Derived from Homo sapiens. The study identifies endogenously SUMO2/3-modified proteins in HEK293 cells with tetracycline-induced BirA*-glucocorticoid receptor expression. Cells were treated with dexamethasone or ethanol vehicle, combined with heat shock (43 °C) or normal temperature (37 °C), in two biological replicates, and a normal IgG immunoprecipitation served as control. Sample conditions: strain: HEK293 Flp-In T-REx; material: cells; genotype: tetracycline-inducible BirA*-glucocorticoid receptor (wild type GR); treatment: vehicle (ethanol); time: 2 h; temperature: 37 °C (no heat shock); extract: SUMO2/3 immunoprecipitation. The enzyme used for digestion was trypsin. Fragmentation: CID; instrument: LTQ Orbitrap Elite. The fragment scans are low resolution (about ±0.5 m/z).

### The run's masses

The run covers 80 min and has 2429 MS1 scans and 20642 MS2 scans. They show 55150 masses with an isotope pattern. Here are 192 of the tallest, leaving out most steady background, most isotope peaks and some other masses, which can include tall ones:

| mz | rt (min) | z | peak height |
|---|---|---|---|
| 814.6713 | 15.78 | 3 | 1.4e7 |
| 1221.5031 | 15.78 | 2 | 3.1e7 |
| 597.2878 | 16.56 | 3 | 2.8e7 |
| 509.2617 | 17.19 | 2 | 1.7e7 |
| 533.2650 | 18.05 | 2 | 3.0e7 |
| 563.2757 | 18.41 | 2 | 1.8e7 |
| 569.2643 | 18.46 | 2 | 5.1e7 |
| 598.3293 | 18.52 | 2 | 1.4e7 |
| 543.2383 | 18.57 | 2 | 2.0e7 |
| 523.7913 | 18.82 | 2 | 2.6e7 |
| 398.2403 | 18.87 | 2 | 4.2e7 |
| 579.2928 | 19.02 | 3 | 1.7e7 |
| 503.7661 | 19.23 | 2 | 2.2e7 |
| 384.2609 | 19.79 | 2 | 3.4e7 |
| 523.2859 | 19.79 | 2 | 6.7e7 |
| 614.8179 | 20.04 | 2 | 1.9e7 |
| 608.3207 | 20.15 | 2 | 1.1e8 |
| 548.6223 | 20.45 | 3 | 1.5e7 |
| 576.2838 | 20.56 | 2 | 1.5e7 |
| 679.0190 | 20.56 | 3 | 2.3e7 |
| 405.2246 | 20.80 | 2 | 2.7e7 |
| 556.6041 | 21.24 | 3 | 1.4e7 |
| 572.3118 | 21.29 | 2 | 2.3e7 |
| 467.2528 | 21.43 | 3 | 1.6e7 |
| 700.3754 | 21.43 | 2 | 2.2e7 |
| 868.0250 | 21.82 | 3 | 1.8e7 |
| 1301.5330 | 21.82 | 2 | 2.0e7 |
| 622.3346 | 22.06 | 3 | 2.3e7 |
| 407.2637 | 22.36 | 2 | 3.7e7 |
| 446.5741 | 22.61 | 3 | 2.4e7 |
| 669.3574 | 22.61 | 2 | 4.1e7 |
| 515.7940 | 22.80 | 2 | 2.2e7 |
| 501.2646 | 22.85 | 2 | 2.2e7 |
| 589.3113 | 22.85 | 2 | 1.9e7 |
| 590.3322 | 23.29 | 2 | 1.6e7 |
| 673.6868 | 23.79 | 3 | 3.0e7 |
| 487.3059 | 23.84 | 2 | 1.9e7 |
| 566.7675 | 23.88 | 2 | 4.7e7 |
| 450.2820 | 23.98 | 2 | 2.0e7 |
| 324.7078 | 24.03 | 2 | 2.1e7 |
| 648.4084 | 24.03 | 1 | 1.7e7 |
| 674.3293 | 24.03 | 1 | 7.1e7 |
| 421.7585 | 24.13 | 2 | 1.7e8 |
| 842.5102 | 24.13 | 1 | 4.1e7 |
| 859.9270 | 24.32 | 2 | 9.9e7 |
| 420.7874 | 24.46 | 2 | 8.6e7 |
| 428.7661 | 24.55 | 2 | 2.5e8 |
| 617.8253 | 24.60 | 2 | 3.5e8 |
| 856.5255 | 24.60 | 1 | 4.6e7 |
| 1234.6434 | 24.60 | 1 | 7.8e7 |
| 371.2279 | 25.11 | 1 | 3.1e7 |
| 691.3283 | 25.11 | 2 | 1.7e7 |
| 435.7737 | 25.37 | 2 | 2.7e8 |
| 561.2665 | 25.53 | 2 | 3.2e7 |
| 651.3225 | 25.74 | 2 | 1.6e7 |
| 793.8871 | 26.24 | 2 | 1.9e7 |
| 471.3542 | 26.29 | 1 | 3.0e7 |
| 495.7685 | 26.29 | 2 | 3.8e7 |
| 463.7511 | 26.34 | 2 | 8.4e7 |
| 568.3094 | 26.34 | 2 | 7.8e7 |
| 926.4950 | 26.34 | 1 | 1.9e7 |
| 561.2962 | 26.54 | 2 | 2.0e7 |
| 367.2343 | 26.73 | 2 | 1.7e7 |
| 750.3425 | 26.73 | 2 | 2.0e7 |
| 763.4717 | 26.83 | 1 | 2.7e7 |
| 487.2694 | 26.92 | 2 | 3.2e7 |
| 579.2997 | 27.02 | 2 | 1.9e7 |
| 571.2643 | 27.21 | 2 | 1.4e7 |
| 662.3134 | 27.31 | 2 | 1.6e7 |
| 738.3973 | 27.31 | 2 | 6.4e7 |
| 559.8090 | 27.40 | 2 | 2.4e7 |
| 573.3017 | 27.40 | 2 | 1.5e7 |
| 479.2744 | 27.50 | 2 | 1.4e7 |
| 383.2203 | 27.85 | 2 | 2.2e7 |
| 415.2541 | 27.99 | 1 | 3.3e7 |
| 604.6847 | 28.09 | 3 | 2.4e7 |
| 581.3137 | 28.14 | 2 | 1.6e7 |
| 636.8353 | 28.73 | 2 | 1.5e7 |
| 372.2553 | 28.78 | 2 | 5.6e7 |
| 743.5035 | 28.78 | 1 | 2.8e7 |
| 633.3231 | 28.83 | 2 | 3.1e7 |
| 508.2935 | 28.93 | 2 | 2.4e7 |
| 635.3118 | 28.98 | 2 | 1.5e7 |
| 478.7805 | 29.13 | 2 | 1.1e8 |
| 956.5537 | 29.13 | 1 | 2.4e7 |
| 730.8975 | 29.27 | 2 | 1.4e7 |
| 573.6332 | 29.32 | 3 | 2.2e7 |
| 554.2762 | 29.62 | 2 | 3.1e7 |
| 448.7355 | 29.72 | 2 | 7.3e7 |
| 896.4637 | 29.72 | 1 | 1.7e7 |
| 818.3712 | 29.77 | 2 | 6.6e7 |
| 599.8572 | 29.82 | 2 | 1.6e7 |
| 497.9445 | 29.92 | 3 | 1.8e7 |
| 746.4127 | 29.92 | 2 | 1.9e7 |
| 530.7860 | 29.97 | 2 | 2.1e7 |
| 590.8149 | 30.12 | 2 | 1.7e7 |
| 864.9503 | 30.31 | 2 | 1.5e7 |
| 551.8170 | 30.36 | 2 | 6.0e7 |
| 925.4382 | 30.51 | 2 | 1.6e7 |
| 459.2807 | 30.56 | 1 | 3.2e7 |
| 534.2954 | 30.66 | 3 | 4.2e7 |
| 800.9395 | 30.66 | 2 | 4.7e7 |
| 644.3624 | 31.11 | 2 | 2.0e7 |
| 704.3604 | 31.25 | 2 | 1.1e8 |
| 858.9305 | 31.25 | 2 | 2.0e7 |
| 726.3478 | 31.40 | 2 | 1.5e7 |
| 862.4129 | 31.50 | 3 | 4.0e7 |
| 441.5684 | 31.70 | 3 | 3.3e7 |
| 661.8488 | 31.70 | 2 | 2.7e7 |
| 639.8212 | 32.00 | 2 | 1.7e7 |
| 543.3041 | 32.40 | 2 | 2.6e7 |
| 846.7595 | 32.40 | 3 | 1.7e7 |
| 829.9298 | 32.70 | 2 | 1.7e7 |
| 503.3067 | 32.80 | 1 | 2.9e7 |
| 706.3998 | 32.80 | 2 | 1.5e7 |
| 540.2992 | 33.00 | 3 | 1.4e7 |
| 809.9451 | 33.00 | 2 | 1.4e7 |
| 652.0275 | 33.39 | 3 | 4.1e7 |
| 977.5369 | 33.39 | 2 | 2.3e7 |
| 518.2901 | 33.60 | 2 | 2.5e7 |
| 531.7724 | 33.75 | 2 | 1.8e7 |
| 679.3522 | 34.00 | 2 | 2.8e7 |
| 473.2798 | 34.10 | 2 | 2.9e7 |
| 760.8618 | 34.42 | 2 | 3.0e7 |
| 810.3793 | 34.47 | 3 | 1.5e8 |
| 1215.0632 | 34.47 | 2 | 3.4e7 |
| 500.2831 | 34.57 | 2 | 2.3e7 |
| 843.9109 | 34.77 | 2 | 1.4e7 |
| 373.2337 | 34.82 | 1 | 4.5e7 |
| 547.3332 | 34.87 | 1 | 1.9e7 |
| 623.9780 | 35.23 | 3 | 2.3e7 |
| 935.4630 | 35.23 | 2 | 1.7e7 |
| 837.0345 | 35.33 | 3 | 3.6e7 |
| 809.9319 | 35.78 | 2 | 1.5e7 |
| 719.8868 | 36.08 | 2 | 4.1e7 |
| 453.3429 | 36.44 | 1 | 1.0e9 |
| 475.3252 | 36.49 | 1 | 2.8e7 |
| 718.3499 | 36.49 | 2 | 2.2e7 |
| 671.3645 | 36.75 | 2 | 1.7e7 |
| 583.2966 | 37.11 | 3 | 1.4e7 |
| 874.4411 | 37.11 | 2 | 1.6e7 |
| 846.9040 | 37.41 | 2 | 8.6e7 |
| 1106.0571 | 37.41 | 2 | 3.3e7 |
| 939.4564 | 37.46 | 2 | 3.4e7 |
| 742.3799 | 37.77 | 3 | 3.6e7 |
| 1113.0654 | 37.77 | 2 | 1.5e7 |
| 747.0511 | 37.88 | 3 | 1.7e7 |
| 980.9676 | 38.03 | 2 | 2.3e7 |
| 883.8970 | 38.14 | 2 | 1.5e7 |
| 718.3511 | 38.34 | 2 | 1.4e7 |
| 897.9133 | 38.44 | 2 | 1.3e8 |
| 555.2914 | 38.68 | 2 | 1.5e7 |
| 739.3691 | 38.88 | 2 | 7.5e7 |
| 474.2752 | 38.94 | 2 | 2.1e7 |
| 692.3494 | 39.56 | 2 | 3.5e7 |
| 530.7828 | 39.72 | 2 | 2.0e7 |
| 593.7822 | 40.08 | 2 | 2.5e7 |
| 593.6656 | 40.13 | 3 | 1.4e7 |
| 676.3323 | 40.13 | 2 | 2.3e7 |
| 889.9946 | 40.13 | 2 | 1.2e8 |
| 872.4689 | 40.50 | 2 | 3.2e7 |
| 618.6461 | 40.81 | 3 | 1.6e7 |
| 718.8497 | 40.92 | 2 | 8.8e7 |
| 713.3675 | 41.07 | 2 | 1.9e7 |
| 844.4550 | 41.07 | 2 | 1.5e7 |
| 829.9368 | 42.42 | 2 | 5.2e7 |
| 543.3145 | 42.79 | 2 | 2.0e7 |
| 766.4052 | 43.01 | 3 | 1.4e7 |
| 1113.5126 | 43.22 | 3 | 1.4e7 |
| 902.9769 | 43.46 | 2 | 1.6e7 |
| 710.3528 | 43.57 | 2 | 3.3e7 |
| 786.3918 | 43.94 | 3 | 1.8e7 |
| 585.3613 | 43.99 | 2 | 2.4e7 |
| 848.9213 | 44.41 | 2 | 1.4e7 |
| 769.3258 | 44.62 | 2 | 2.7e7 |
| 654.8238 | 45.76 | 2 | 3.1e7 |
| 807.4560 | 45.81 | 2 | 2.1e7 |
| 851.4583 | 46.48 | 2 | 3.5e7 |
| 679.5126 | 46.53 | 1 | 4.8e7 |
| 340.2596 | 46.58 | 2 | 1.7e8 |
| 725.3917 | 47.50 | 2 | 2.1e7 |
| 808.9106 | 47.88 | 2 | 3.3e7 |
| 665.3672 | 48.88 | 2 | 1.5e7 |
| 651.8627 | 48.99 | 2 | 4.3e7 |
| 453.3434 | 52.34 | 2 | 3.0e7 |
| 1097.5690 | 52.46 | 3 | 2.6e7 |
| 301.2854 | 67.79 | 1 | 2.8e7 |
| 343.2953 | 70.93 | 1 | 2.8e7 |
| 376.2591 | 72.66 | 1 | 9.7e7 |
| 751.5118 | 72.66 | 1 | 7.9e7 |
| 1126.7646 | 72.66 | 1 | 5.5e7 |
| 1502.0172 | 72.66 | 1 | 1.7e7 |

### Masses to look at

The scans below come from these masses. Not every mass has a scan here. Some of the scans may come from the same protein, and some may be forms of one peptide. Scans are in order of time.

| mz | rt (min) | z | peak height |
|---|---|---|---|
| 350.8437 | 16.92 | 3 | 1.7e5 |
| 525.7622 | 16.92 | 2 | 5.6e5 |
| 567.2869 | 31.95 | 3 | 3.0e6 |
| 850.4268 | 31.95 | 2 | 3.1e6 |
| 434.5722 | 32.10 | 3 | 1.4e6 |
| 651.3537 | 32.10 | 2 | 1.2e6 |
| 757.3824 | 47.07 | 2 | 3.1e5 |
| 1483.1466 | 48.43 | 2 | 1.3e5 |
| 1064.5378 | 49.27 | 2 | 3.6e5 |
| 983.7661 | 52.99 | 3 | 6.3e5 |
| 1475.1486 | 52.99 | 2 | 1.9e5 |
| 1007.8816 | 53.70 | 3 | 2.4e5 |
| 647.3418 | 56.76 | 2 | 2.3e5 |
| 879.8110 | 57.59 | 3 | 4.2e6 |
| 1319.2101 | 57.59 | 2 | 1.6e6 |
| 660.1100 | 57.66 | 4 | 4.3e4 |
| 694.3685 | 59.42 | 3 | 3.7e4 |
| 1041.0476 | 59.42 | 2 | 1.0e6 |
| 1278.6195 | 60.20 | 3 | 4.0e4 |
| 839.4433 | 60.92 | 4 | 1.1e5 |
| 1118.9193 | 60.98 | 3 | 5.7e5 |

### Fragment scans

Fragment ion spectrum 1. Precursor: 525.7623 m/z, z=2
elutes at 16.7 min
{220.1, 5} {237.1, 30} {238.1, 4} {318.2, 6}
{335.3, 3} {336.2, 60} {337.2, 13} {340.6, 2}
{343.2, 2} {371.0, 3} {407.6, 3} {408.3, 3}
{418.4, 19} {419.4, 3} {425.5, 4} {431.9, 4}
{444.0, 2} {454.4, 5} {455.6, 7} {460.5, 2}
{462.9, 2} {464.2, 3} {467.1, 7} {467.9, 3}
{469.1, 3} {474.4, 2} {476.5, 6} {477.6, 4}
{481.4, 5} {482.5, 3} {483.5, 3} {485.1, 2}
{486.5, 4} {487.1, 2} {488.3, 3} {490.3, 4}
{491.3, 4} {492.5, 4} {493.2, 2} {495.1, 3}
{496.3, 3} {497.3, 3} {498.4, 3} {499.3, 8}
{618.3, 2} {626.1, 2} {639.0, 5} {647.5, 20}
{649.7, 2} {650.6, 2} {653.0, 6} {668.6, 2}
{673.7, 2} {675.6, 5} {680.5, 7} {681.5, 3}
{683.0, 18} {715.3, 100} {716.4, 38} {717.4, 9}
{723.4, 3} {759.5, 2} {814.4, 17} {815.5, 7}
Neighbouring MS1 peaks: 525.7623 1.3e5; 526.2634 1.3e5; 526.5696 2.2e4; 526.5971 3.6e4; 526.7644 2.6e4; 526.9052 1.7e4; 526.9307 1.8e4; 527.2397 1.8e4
Annotated peaks: 335.3 y2 +C[Carbamidomethyl]R, 464.2 y3 +E, 618.3 y5 +GP, 715.3 y6 +P, 814.4 y7 +V, 237.1 b2 +VH, 336.2 b3 +V, 490.3 b5 +PG, 815.5 y7 iso1
Sequences that fit:
  VHVPGPEC[Carbamidomethyl]R: 0.99

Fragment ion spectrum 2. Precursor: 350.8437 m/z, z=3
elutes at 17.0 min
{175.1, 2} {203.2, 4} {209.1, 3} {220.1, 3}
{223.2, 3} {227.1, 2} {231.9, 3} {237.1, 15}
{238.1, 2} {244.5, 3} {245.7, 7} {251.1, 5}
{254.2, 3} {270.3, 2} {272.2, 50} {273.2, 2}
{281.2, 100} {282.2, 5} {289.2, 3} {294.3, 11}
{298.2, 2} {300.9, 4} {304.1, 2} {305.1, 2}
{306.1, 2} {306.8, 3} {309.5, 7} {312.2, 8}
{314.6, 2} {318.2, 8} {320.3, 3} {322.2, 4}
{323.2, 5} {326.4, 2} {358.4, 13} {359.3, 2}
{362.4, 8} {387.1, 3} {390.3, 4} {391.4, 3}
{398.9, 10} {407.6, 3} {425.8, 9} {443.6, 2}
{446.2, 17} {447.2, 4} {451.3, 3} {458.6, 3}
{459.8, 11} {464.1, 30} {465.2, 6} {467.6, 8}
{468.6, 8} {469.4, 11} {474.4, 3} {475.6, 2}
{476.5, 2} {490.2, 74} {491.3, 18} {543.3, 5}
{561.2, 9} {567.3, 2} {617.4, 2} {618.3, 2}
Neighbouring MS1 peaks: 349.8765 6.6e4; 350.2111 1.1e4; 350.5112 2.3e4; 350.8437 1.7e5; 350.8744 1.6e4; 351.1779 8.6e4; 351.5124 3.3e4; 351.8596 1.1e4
Same neutral mass as scan 1, at another charge and at about the same time. The peaks in common include that scan's b2, b5, y3 and y5.
Annotated peaks: 175.1 y1 +R, 464.1 y3 +EC[Carbamidomethyl], 561.2 y4 +P, 281.2 y4²⁺, 618.3 y5 +G, 358.4 y6²⁺ +P, 237.1 b2 +VH, 490.2 b5 +VPG, 294.3 b6²⁺ +P, 446.2 y3-H2O, 272.2 y4-H2O²⁺, 465.2 y3 iso1, 491.3 b5 iso1
Sequences that fit:
  VHVPGPEC[Carbamidomethyl]R: 0.99

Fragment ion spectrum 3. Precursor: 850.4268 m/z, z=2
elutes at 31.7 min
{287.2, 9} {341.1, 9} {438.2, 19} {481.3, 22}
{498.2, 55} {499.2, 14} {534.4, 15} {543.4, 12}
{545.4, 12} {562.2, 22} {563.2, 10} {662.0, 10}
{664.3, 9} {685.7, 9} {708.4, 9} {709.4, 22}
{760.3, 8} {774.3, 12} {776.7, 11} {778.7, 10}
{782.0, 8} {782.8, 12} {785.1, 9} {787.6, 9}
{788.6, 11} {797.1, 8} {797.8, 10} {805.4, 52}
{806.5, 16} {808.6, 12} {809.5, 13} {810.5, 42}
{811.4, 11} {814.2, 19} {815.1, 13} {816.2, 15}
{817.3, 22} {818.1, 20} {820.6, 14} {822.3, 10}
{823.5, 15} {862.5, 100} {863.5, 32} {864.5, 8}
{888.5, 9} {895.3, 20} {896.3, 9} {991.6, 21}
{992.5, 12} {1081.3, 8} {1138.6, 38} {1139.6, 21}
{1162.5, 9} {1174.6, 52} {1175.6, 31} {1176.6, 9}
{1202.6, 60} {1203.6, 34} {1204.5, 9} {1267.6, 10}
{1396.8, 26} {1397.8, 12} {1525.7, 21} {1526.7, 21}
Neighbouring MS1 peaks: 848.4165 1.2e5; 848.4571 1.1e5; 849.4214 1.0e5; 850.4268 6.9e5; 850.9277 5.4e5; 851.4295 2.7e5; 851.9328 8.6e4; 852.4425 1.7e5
Annotated peaks: 498.2 y4, 708.4 y6 +PL, 805.4 y7 +P, 862.5 y8 +G, 991.6 y9 +E, 1138.6 y10 +F, 1267.6 y11 +E, 562.2 b4, 709.4 b5 +F, 895.3 b7 +EG, 1202.6 b10 +PPL, 1525.7 b13 +PPE, 481.3 y4-NH3, 810.5 a6, 1174.6 a10, 287.2 b2-NH3 or y2-NH3, 545.4 b9²⁺ or b4-NH3, 499.2 y4 iso1, 563.2 b4 iso1, 806.5 y7 iso1, 863.5 y8 iso1, 896.3 b7 iso1, 1139.6 y10 iso1, 1203.6 b10 iso1, 1526.7 b13 iso1
Sequences that fit:
  FREEFEGPPLPPER: 0.99

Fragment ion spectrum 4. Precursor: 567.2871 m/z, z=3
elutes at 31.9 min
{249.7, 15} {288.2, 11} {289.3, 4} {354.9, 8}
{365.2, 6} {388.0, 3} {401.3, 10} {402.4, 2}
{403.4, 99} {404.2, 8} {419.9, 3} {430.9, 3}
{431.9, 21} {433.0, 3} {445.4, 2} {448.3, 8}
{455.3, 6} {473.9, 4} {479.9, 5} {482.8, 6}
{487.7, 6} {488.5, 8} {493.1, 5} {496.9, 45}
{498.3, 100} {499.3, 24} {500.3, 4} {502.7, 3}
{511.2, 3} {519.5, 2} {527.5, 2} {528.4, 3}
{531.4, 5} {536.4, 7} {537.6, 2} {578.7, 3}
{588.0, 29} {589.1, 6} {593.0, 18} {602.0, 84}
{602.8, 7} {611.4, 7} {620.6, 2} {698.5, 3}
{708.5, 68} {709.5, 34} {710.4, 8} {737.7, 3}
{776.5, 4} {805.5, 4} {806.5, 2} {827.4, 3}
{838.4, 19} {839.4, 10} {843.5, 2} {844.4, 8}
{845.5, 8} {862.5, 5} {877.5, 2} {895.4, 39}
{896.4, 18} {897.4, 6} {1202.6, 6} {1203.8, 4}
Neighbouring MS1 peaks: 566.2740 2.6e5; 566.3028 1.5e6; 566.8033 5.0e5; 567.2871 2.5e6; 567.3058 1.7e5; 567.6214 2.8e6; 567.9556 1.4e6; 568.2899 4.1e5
The same neutral mass as scan 3, in a different charge state and at about the same time. The peaks in common include scan 3's b7, b10, y4, y6, y7 and y8.
Annotated peaks: 401.3 y3 +PER, 498.3 y4 +P, 249.7 y4²⁺, 611.4 y5 +L, 708.5 y6 +P, 354.9 y6²⁺, 805.5 y7 +P, 403.4 y7²⁺, 862.5 y8 +G, 431.9 y8²⁺, 838.4 b6, 419.9 b6²⁺, 895.4 b7 +G, 448.3 b7²⁺, 1202.6 b10 +PPL, 602.0 b10²⁺, 593.0 b10-H2O²⁺, 402.4 y3 iso1, 499.3 y4 iso1, 806.5 y7 iso1, 839.4 b6 iso1, 896.4 b7 iso1, 1203.8 b10 iso1
Sequences that fit:
  FREEFEGPPLPPER: 0.99

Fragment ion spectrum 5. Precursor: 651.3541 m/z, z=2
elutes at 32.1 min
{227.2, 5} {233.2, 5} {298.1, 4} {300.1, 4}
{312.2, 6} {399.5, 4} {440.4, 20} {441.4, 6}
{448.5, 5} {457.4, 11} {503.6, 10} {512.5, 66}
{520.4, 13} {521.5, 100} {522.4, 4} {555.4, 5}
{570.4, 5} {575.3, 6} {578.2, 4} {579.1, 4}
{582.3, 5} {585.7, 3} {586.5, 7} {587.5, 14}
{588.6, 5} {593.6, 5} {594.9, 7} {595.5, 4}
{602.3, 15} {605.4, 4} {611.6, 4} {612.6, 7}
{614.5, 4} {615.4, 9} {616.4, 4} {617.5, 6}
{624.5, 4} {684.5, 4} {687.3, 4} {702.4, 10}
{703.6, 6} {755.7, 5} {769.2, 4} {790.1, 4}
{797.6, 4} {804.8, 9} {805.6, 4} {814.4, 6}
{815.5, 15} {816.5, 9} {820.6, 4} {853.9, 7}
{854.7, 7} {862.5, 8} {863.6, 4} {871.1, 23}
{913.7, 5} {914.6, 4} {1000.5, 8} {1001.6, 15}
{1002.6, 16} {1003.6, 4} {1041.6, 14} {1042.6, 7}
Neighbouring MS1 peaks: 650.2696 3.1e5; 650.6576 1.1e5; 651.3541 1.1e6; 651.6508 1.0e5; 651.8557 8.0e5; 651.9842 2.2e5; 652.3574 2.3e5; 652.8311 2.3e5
Annotated peaks: 440.4 y3 +HRK, 555.4 y4 +D, 702.4 y5 +F, 815.5 y6 +L, 1041.6 y8 +PE, 521.5 y8²⁺, 594.9 y9²⁺ +F, 862.5 b7, 684.5 y5-H2O, 512.5 y8-H2O²⁺, 582.3 b5-H2O, 233.2 a2, 441.4 y3 iso1, 703.6 y5 iso1, 816.5 y6 iso1, 863.6 b7 iso1, 1042.6 y8 iso1
Sequences that fit:
  LFPELFDHRK: 0.99

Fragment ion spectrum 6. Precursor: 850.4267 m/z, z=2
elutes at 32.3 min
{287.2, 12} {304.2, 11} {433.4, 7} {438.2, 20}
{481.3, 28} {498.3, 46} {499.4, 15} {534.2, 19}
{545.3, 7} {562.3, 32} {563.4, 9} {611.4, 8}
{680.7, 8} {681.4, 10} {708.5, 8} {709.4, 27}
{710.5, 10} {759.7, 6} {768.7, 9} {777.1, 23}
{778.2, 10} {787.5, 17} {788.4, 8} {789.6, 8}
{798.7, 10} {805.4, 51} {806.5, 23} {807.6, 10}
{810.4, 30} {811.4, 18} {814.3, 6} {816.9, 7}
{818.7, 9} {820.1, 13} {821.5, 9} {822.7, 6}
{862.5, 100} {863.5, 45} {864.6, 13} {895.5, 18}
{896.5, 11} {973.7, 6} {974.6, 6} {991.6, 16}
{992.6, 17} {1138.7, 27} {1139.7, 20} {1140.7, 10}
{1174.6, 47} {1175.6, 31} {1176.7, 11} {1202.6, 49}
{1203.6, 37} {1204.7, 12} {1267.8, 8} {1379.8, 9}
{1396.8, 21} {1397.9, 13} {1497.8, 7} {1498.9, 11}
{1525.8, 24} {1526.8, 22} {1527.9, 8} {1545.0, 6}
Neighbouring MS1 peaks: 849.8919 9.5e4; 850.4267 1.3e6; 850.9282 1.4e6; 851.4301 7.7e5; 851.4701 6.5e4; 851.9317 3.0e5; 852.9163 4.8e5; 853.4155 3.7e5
The same precursor as scan 3. Shared peaks include scan 3's b13, y4, y6, y7, y8, y9, y10 and y11.
Annotated peaks: 498.3 y4, 611.4 y5 +L, 708.5 y6 +P, 805.4 y7 +P, 862.5 y8 +G, 991.6 y9 +E, 1138.7 y10 +F, 1267.8 y11 +E, 777.1 y13²⁺ +RE, 433.4 b3 +FRE, 562.3 b4 +E, 709.4 b5 +F, 895.5 b7 +EG, 992.6 b8 +P, 1202.6 b10 +PL, 1525.8 b13 +PPE, 481.3 y4-NH3, 787.5 y7-H2O, 973.7 y9-H2O, 545.3 b4-NH3, 821.5 b6-NH3, 534.2 a4, 681.4 a5, 810.4 a6, 1497.8 a13, 287.2 b2-NH3 or y2-NH3, 304.2 y2 or b2, 1379.8 b12-NH3 or y12-NH3, 1396.8 y12 or b12, 499.4 y4 iso1, 563.4 b4 iso1, 710.5 b5 iso1, 788.4 y7-H2O iso1, 806.5 y7 iso1, 863.5 y8 iso1, 896.5 b7 iso1, 1139.7 y10 iso1, 1203.6 b10 iso1, 1526.8 b13 iso1
Sequences that fit:
  FREEFEGPPLPPER: 0.99

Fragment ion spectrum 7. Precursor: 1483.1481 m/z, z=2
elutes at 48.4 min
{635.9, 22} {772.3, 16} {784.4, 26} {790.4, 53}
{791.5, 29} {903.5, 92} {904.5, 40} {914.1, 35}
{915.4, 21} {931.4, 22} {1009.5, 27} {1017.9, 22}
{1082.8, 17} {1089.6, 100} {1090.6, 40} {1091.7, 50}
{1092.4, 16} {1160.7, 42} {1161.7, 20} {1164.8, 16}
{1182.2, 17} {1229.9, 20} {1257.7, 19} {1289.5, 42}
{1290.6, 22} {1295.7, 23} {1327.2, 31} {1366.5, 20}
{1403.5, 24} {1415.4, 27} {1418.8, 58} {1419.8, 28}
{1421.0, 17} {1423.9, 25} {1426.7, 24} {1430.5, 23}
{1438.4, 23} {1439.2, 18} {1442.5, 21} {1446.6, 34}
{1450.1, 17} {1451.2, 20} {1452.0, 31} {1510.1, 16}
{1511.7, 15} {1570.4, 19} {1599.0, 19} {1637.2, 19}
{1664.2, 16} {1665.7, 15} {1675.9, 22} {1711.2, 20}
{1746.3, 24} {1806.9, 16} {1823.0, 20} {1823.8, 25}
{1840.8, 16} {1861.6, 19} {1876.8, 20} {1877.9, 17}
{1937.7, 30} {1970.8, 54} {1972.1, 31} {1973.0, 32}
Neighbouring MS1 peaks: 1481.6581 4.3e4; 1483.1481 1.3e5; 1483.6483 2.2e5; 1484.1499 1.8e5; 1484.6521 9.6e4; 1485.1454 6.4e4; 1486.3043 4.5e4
Annotated peaks: 790.4 y6, 903.5 y7 +L, 1089.6 y8 +W, 1160.7 y9 +A, 1289.5 y10 +E, 1418.8 y11 +E, 1675.9 y13 +QE, 1823.0 y14 +M[Oxidation], 1937.7 y15 +D, 1017.9 y16²⁺ +P, 1091.7 y17²⁺ +F, 1229.9 y19²⁺ +IY, 784.4 b6, 931.4 b7 +F, 1876.8 b15, 772.3 y6-H2O, 791.5 y6 iso1, 904.5 y7 iso1, 1090.6 y8 iso1, 1161.7 y9 iso1, 1419.8 y11 iso1, 1877.9 b15 iso1
Sequences that fit:
  NYTEIYFPDM[Oxidation]QEEEAWLQQC[Carbamidomethyl]AQR: 0.99

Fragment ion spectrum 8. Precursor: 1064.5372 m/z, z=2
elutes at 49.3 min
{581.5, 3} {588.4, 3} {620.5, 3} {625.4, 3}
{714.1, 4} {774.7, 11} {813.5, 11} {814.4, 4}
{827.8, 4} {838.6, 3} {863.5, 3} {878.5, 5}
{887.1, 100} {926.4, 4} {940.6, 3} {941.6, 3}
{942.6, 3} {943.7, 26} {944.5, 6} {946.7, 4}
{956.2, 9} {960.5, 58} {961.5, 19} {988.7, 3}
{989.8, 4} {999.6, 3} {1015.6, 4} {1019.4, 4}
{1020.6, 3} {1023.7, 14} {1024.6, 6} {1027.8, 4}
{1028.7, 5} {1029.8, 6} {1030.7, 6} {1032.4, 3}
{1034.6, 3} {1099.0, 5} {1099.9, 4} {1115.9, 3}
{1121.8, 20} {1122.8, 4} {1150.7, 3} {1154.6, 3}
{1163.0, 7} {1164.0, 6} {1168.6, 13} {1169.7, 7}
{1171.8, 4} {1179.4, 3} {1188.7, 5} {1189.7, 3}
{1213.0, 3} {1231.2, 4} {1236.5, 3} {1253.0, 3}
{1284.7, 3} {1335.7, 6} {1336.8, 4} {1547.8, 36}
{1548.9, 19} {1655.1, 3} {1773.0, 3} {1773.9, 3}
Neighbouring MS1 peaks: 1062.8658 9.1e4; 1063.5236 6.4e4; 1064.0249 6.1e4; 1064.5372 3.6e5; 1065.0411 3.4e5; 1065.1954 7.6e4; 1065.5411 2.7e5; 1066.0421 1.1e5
Annotated peaks: 620.5 y5, 863.5 y8 +GAD, 960.5 y9 +P, 1188.7 y11 +EV, 1335.7 y12 +F, 1547.8 y14 +PD, 774.7 y14²⁺, 838.6 y15²⁺ +Q, 1773.0 y16 +P, 887.1 y16²⁺, 943.7 y17²⁺ +I, 581.5 b5, 940.6 b8 +PDF, 1168.6 b10 +EV, 1150.7 b10-H2O, 961.5 y9 iso1, 1169.7 b10 iso1, 1189.7 y11 iso1, 1336.8 y12 iso1, 1548.9 y14 iso1, 1773.9 y16 iso1
Sequences that fit:
  LEIPQPDFEVPGADC[Carbamidomethyl]LLSK: 0.99

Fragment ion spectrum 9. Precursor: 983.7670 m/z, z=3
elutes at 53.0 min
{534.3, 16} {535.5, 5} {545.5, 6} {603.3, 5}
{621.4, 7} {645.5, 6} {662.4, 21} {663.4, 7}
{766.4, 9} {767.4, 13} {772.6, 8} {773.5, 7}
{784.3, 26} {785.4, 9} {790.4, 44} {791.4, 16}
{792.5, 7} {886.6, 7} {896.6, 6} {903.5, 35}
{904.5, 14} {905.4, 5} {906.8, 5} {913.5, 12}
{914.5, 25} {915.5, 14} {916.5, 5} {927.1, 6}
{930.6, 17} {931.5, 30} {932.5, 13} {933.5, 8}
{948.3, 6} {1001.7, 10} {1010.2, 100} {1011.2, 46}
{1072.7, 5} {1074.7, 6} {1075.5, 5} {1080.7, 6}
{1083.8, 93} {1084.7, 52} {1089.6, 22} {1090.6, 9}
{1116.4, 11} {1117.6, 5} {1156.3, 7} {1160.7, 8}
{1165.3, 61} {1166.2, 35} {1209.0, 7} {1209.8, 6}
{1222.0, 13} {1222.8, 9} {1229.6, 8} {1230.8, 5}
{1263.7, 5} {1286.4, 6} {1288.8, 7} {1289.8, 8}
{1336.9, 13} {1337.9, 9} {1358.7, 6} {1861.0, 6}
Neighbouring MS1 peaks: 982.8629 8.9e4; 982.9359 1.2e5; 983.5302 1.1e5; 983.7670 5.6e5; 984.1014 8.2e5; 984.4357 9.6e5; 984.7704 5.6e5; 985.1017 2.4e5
Compared with scan 7, the neutral mass is about 16.00 Da lighter. The peaks in common include scan 7's b6, b7, y6, y7, y8, y9 and y10. Shifted by that mass, divided by the ion's charge: that scan's y16²⁺ to 1010.2, y17²⁺ to 1083.8, y19²⁺ to 1222.0.
Annotated peaks: 534.3 y4, 662.4 y5 +Q, 790.4 y6 +Q, 903.5 y7 +L, 1089.6 y8 +W, 545.5 y8²⁺, 1160.7 y9 +A, 1289.8 y10 +E, 1010.2 y16²⁺, 1083.8 y17²⁺ +F, 1165.3 y18²⁺ +Y, 1222.0 y19²⁺ +I, 1336.9 y21²⁺ +TE, 621.4 b5, 784.3 b6 +Y, 931.5 b7 +F, 1080.7 b17²⁺, 1288.8 b20²⁺ +QQC[Carbamidomethyl], 1074.7 y17-H2O²⁺, 603.3 b5-H2O, 767.4 b6-NH3, 913.5 b7-H2O, 914.5 b7-NH3, 766.4 b12²⁺ or b6-H2O, 535.5 y4 iso1, 663.4 y5 iso1, 785.4 b6 iso1, 791.4 y6 iso1, 904.5 y7 iso1, 915.5 b7-NH3 iso1, 932.5 b7 iso1, 1090.6 y8 iso1
Sequences that fit:
  NYTEIYFPDMQEEEAWLQQC[Carbamidomethyl]AQR: 0.99

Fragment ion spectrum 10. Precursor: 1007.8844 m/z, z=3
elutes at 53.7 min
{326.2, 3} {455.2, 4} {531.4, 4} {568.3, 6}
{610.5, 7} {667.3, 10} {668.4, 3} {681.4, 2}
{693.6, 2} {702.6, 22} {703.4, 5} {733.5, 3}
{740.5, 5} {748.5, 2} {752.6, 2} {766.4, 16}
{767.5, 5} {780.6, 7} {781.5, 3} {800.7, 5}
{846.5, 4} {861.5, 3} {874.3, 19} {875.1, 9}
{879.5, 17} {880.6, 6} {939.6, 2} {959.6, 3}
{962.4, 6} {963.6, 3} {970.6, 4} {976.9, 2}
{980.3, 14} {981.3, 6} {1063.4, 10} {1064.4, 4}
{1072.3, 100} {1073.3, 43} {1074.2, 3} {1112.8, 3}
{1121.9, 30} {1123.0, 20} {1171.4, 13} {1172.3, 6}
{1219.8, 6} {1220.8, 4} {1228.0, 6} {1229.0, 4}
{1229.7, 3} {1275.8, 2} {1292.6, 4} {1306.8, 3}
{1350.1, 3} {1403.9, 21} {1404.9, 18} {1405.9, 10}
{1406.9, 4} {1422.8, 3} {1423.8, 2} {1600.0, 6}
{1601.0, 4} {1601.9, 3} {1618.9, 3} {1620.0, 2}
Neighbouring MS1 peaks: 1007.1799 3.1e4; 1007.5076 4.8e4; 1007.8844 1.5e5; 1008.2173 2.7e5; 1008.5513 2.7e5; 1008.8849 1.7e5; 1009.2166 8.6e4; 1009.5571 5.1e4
Annotated peaks: 531.4 y4, 733.5 y6 +SD, 846.5 y7 +L, 959.6 y8 +L, 1219.8 y10 +PY, 610.5 y10²⁺, 1306.8 y11 +S, 1403.9 y12 +P, 702.6 y12²⁺, 1600.0 y14 +PV, 800.7 y14²⁺, 874.3 y15²⁺ +F, 980.3 y17²⁺ +PD, 1072.3 y19²⁺ +PS, 1121.9 y20²⁺ +V, 1171.4 y21²⁺ +V, 1228.0 y22²⁺ +L, 568.3 b5, 681.4 b6 +L, 780.6 b7 +V, 879.5 b8 +V, 1275.8 b12, 1422.8 b13 +F, 1618.9 b15 +PV, 1063.4 y19-H2O²⁺ or b10, 781.5 b7 iso1, 880.6 b8 iso1, 1220.8 y10 iso1, 1404.9 y12 iso1, 1423.8 b13 iso1, 1620.0 b15 iso1
Sequences that fit:
  IPLDELVVPSPDFPVPSPYLLSDKEVR: 0.90

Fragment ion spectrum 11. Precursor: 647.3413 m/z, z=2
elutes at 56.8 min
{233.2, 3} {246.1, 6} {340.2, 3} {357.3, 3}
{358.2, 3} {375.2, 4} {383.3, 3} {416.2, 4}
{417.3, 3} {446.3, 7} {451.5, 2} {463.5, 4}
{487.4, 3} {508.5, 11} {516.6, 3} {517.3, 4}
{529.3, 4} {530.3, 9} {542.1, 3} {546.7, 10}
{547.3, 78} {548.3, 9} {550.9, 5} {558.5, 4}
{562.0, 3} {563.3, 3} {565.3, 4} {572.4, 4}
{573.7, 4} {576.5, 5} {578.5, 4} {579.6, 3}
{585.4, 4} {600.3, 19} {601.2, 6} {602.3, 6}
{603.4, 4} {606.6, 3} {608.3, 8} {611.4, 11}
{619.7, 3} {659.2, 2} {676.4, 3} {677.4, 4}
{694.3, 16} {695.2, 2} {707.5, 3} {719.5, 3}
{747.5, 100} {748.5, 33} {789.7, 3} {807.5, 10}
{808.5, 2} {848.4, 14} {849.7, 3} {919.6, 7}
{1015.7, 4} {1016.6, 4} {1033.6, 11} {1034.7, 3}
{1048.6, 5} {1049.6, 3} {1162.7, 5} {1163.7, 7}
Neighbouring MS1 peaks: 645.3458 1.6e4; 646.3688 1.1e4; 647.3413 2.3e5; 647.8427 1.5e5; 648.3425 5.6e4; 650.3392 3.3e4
Annotated peaks: 246.1 y2 +NL, 375.2 y3 +E, 446.3 y4 +A, 547.3 y5 +T, 694.3 y6 +F, 807.5 y7 +L, 1033.6 y9 +PE, 487.4 b4, 600.3 b5 +L, 747.5 b6 +F, 848.4 b7 +T, 1048.6 b9 +AE, 529.3 y5-H2O, 530.3 y5-NH3, 676.4 y6-H2O, 677.4 y6-NH3, 1163.7 y10-NH3, 340.2 b3-H2O, 233.2 a2, 548.3 y5 iso1, 601.2 b5 iso1, 695.2 y6 iso1, 748.5 b6 iso1, 808.5 y7 iso1, 1034.7 y9 iso1, 1049.6 b9 iso1
Sequences that fit:
  LFPELFTAENL: 0.99

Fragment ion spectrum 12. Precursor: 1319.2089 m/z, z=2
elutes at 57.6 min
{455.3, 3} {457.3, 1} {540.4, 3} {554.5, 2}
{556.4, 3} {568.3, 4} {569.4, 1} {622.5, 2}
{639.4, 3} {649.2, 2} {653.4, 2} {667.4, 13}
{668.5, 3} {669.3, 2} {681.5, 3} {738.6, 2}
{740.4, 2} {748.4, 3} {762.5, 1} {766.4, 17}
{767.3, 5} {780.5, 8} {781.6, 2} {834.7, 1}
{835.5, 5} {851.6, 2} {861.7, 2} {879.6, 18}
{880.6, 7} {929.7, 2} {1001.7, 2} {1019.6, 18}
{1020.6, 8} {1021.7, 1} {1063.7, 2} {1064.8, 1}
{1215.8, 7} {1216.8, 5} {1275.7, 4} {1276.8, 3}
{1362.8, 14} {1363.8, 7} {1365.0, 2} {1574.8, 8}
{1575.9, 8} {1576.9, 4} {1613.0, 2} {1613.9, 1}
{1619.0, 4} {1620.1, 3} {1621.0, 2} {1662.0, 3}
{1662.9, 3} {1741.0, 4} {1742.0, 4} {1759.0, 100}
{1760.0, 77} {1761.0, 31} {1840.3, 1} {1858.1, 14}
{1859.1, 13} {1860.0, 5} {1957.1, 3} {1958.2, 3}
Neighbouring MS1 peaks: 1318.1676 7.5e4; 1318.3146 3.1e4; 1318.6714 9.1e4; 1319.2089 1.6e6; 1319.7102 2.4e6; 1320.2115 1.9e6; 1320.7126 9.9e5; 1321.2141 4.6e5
Compared with scan 10, this peptide measures about 384.23 Da lighter. Recurring here: scan 10's b5, b6, b7, b8, b12 and b15. Moved by the same mass, divided by the ion's charge: scan 10's y10 to 835.5 (y7 here), y12 to 1019.6 (y9 here), y14 to 1215.8 (y11 here), y20²⁺ to 929.7 (y17²⁺ here).
Annotated peaks: 738.6 y6, 835.5 y7 +P, 1019.6 y9 +PS, 1215.8 y11 +PV, 1362.8 y12 +F, 1574.8 y14 +PD, 1662.0 y15 +S, 1759.0 y16 +P, 1858.1 y17 +V, 929.7 y17²⁺, 1957.1 y18 +V, 568.3 b5, 681.5 b6 +L, 780.5 b7 +V, 879.6 b8 +V, 1063.7 b10 +PS, 1275.7 b12 +PD, 1619.0 b15 +FPV, 1741.0 y16-H2O, 762.5 b7-H2O, 861.7 b8-H2O, 540.4 a5, 851.6 a8, 569.4 b5 iso1, 781.6 b7 iso1, 880.6 b8 iso1, 1020.6 y9 iso1, 1064.8 b10 iso1, 1216.8 y11 iso1, 1276.8 b12 iso1, 1363.8 y12 iso1, 1575.9 y14 iso1, 1620.1 b15 iso1, 1662.9 y15 iso1, 1760.0 y16 iso1, 1859.1 y17 iso1, 1958.2 y18 iso1
Sequences that fit:
  IPLDELVVPSPDFPVPSPYLLSDK: 0.90

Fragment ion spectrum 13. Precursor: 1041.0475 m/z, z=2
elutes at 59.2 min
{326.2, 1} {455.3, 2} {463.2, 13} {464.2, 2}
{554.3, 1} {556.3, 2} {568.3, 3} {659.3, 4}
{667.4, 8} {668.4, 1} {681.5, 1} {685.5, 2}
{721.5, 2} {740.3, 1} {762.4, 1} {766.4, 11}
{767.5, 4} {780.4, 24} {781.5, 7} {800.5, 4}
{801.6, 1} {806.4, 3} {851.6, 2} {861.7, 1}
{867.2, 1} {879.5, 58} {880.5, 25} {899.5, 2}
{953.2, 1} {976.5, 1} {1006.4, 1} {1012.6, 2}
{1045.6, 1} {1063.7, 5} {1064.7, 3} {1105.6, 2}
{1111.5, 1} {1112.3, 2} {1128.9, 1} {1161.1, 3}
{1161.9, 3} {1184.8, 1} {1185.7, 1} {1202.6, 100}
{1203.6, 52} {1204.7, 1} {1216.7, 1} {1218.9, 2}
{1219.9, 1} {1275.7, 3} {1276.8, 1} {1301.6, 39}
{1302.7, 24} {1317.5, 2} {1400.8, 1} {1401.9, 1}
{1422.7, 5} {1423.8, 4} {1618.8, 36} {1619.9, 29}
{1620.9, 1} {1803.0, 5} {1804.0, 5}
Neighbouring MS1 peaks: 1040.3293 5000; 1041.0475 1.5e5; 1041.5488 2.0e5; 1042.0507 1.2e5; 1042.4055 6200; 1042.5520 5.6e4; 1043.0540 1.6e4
Against scan 12, the neutral mass is about 556.32 Da lighter. Shared peaks include scan 12's b5, b7, b8, b10, b12 and b15. Shifted by that mass: scan 12's y9 to 463.2 (y4 here), y11 to 659.3 (y6 here), y12 to 806.4 (y7 here), y16 to 1202.6 (y11 here), y17 to 1301.6 (y12 here).
Annotated peaks: 463.2 y4, 659.3 y6 +PV, 806.4 y7 +F, 1202.6 y11, 1301.6 y12 +V, 568.3 b5, 780.4 b7 +LV, 879.5 b8 +V, 976.5 b9 +P, 1063.7 b10 +S, 1275.7 b12 +PD, 1422.7 b13 +F, 1618.8 b15 +PV, 1803.0 b17 +PS, 762.4 b7-H2O, 1045.6 b10-H2O, 851.6 a8, 464.2 y4 iso1, 781.5 b7 iso1, 880.5 b8 iso1, 1064.7 b10 iso1, 1203.6 y11 iso1, 1276.8 b12 iso1, 1302.7 y12 iso1, 1423.8 b13 iso1, 1619.9 b15 iso1, 1804.0 b17 iso1
Sequences that fit:
  IPLDELVVPSPDFPVPSPY: 0.99

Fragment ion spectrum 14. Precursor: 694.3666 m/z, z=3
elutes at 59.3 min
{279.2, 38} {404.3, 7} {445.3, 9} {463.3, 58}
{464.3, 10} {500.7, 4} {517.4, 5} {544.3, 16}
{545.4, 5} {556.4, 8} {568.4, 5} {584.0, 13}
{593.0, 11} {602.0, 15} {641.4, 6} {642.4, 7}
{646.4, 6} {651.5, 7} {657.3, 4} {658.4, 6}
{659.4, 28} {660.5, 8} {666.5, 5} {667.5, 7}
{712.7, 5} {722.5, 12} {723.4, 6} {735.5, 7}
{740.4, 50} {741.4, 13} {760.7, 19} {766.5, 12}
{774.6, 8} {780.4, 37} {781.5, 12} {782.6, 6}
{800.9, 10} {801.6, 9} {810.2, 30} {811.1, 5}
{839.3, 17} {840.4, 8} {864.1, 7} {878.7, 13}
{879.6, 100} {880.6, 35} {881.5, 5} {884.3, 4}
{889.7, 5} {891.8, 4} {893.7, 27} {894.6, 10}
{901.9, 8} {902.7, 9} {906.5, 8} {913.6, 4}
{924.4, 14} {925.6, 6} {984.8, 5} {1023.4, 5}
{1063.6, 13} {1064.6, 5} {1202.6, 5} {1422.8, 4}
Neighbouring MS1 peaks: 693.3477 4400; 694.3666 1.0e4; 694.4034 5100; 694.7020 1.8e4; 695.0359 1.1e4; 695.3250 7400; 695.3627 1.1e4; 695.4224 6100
The same neutral mass as scan 13, at another charge and at about the same time. The peaks in common include scan 13's b5, b7, b8, b10, b13, y4, y6 and y11.
Annotated peaks: 279.2 y2 +PY, 463.3 y4 +PS, 659.4 y6 +PV, 1202.6 y11, 568.4 b5, 780.4 b7 +LV, 879.6 b8 +V, 1063.6 b10 +PS, 1422.8 b13 +PDF, 760.7 b14²⁺ +P, 810.2 b15²⁺ +V, 901.9 b17²⁺ +PS, 445.3 y4-H2O, 544.3 y5-H2O, 641.4 y6-H2O, 800.9 b15-H2O²⁺, 464.3 y4 iso1, 545.4 y5-H2O iso1, 660.5 y6 iso1, 781.5 b7 iso1, 880.6 b8 iso1, 1064.6 b10 iso1
Sequences that fit:
  IPLDELVVPSPDFPVPSPY: 0.90

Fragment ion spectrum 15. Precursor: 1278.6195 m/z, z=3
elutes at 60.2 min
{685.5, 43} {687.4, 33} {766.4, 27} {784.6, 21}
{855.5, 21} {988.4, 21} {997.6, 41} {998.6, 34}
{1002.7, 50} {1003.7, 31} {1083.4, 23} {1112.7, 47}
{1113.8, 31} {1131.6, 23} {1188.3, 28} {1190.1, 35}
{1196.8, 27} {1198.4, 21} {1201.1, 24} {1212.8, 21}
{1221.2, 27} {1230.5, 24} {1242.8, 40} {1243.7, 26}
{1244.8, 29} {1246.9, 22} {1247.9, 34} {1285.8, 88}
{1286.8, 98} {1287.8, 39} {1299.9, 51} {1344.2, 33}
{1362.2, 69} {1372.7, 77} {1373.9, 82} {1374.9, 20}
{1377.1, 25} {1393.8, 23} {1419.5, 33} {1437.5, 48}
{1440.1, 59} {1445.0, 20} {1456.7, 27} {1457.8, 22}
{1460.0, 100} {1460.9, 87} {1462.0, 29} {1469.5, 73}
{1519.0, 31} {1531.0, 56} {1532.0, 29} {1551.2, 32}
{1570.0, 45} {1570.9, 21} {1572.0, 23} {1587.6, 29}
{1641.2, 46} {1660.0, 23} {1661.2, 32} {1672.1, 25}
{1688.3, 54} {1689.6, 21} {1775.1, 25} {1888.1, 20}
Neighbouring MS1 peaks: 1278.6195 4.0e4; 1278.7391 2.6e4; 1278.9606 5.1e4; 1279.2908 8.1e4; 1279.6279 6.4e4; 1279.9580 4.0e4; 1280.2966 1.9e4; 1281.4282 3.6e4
Annotated peaks: 685.5 y5, 784.6 y6 +V, 855.5 y7 +A, 1002.7 y8 +F, 1131.6 y9 +E, 1285.8 y11 +PG, 1372.7 y12 +S, 1460.0 y13 +S, 1531.0 y14 +A, 1660.0 y15 +E, 1775.1 y16 +D, 1888.1 y17 +L, 1419.5 y25²⁺, 997.6 b10, 1112.7 b11 +D, 1456.7 b14 +TQD, 1570.0 b15 +L, 1188.3 b22²⁺, 1003.7 y8 iso1, 1113.8 b11 iso1, 1373.9 y12 iso1, 1457.8 b14 iso1, 1460.9 y13 iso1, 1532.0 y14 iso1, 1570.9 b15 iso1
Sequences that fit:
  SSTIASDHVVDTQDLTEFLDEASSPGEFAVFLLHR: 0.99

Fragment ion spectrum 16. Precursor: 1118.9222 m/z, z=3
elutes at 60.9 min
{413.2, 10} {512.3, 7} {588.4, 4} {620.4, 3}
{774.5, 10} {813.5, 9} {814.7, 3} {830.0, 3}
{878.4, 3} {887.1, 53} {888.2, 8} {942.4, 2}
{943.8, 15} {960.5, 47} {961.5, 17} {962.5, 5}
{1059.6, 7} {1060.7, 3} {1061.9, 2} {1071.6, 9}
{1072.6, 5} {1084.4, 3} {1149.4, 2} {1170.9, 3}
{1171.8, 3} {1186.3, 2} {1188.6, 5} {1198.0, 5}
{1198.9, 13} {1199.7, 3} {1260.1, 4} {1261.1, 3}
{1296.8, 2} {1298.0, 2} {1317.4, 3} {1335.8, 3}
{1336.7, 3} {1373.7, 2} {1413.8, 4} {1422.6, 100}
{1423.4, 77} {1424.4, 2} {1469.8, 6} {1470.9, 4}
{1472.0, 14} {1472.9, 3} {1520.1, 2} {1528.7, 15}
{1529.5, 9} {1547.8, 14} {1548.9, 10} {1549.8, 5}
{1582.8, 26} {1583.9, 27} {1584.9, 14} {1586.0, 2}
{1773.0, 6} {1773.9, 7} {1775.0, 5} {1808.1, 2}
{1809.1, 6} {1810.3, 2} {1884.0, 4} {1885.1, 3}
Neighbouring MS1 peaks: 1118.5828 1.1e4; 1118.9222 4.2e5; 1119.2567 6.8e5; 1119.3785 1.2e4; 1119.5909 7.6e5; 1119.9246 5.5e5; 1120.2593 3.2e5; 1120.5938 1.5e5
Compared with scan 8, the neutral mass is about 1226.68 Da heavier. The peaks in common include scan 8's y9, y11, y12, y14, y14²⁺, y16, y16²⁺ and y17²⁺. Moved by the same mass: scan 8's b5 to 1808.1 (b15 here).
Annotated peaks: 620.4 y5, 960.5 y9, 1059.6 y10 +V, 1188.6 y11 +E, 1335.8 y12 +F, 1547.8 y14 +PD, 774.5 y14²⁺, 1773.0 y16 +PQ, 887.1 y16²⁺, 943.8 y17²⁺ +I, 1317.4 y23²⁺, 1373.7 y24²⁺ +I, 1422.6 y25²⁺ +P, 1472.0 y26²⁺ +V, 1528.7 y27²⁺ +L, 413.2 b3 +IWL, 512.3 b4 +V, 1469.8 b12, 1582.8 b13 +I, 1808.1 b15 +PQ, 1198.0 b20²⁺, 1071.6 a9, 961.5 y9 iso1, 1060.7 y10 iso1, 1336.7 y12 iso1, 1470.9 b12 iso1, 1548.9 y14 iso1, 1583.9 b13 iso1, 1773.9 y16 iso1
Sequences that fit:
  IWLVPIDFDKLEIPQPDFEVPGADC[Carbamidomethyl]LLSK: 0.99

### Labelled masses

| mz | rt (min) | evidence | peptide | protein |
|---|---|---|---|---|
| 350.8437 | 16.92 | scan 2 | VHVPGPEC[Carbamidomethyl]R | BEND3 |
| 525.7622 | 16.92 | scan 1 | VHVPGPEC[Carbamidomethyl]R | BEND3 |
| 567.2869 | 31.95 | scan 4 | FREEFEGPPLPPER | BEND3 |
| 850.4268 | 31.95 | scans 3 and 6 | FREEFEGPPLPPER | BEND3 |
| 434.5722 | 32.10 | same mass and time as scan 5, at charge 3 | LFPELFDHRK | BEND3 |
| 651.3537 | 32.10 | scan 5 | LFPELFDHRK | BEND3 |
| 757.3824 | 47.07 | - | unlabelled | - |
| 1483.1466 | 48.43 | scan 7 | NYTEIYFPDM[Oxidation]QEEEAWLQQC[Carbamidomethyl]AQR | BEND3 |
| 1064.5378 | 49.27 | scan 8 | LEIPQPDFEVPGADC[Carbamidomethyl]LLSK | BEND3 |
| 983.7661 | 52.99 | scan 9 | NYTEIYFPDMQEEEAWLQQC[Carbamidomethyl]AQR | BEND3 |
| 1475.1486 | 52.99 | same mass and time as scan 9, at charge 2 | NYTEIYFPDMQEEEAWLQQC[Carbamidomethyl]AQR | BEND3 |
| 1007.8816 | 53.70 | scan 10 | IPLDELVVPSPDFPVPSPYLLSDKEVR | BEND3 |
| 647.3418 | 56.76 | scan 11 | LFPELFTAENL | BEND3 |
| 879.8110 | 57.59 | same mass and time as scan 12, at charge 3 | IPLDELVVPSPDFPVPSPYLLSDK | BEND3 |
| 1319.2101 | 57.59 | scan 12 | IPLDELVVPSPDFPVPSPYLLSDK | BEND3 |
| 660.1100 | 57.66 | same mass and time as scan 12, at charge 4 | IPLDELVVPSPDFPVPSPYLLSDK | BEND3 |
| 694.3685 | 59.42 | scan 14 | IPLDELVVPSPDFPVPSPY | BEND3 |
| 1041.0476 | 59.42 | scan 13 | IPLDELVVPSPDFPVPSPY | BEND3 |
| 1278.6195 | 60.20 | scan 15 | SSTIASDHVVDTQDLTEFLDEASSPGEFAVFLLHR | BEND3 |
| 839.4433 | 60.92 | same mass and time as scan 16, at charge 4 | IWLVPIDFDKLEIPQPDFEVPGADC[Carbamidomethyl]LLSK | BEND3 |
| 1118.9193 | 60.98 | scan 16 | IWLVPIDFDKLEIPQPDFEVPGADC[Carbamidomethyl]LLSK | BEND3 |

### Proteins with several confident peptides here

- Scans 1, 2, 3, 4, 5, 6, 7, 8, 9, 10, 11, 12, 13, 14, 15 and 16: 11 peptides of BEN domain-containing protein 3 (BEND3, Q5T5X7). These scans cover residues 383-427, 453-475, 529-557, 660-668, 680-693, 701-727 and 747-757 of its 828 residues.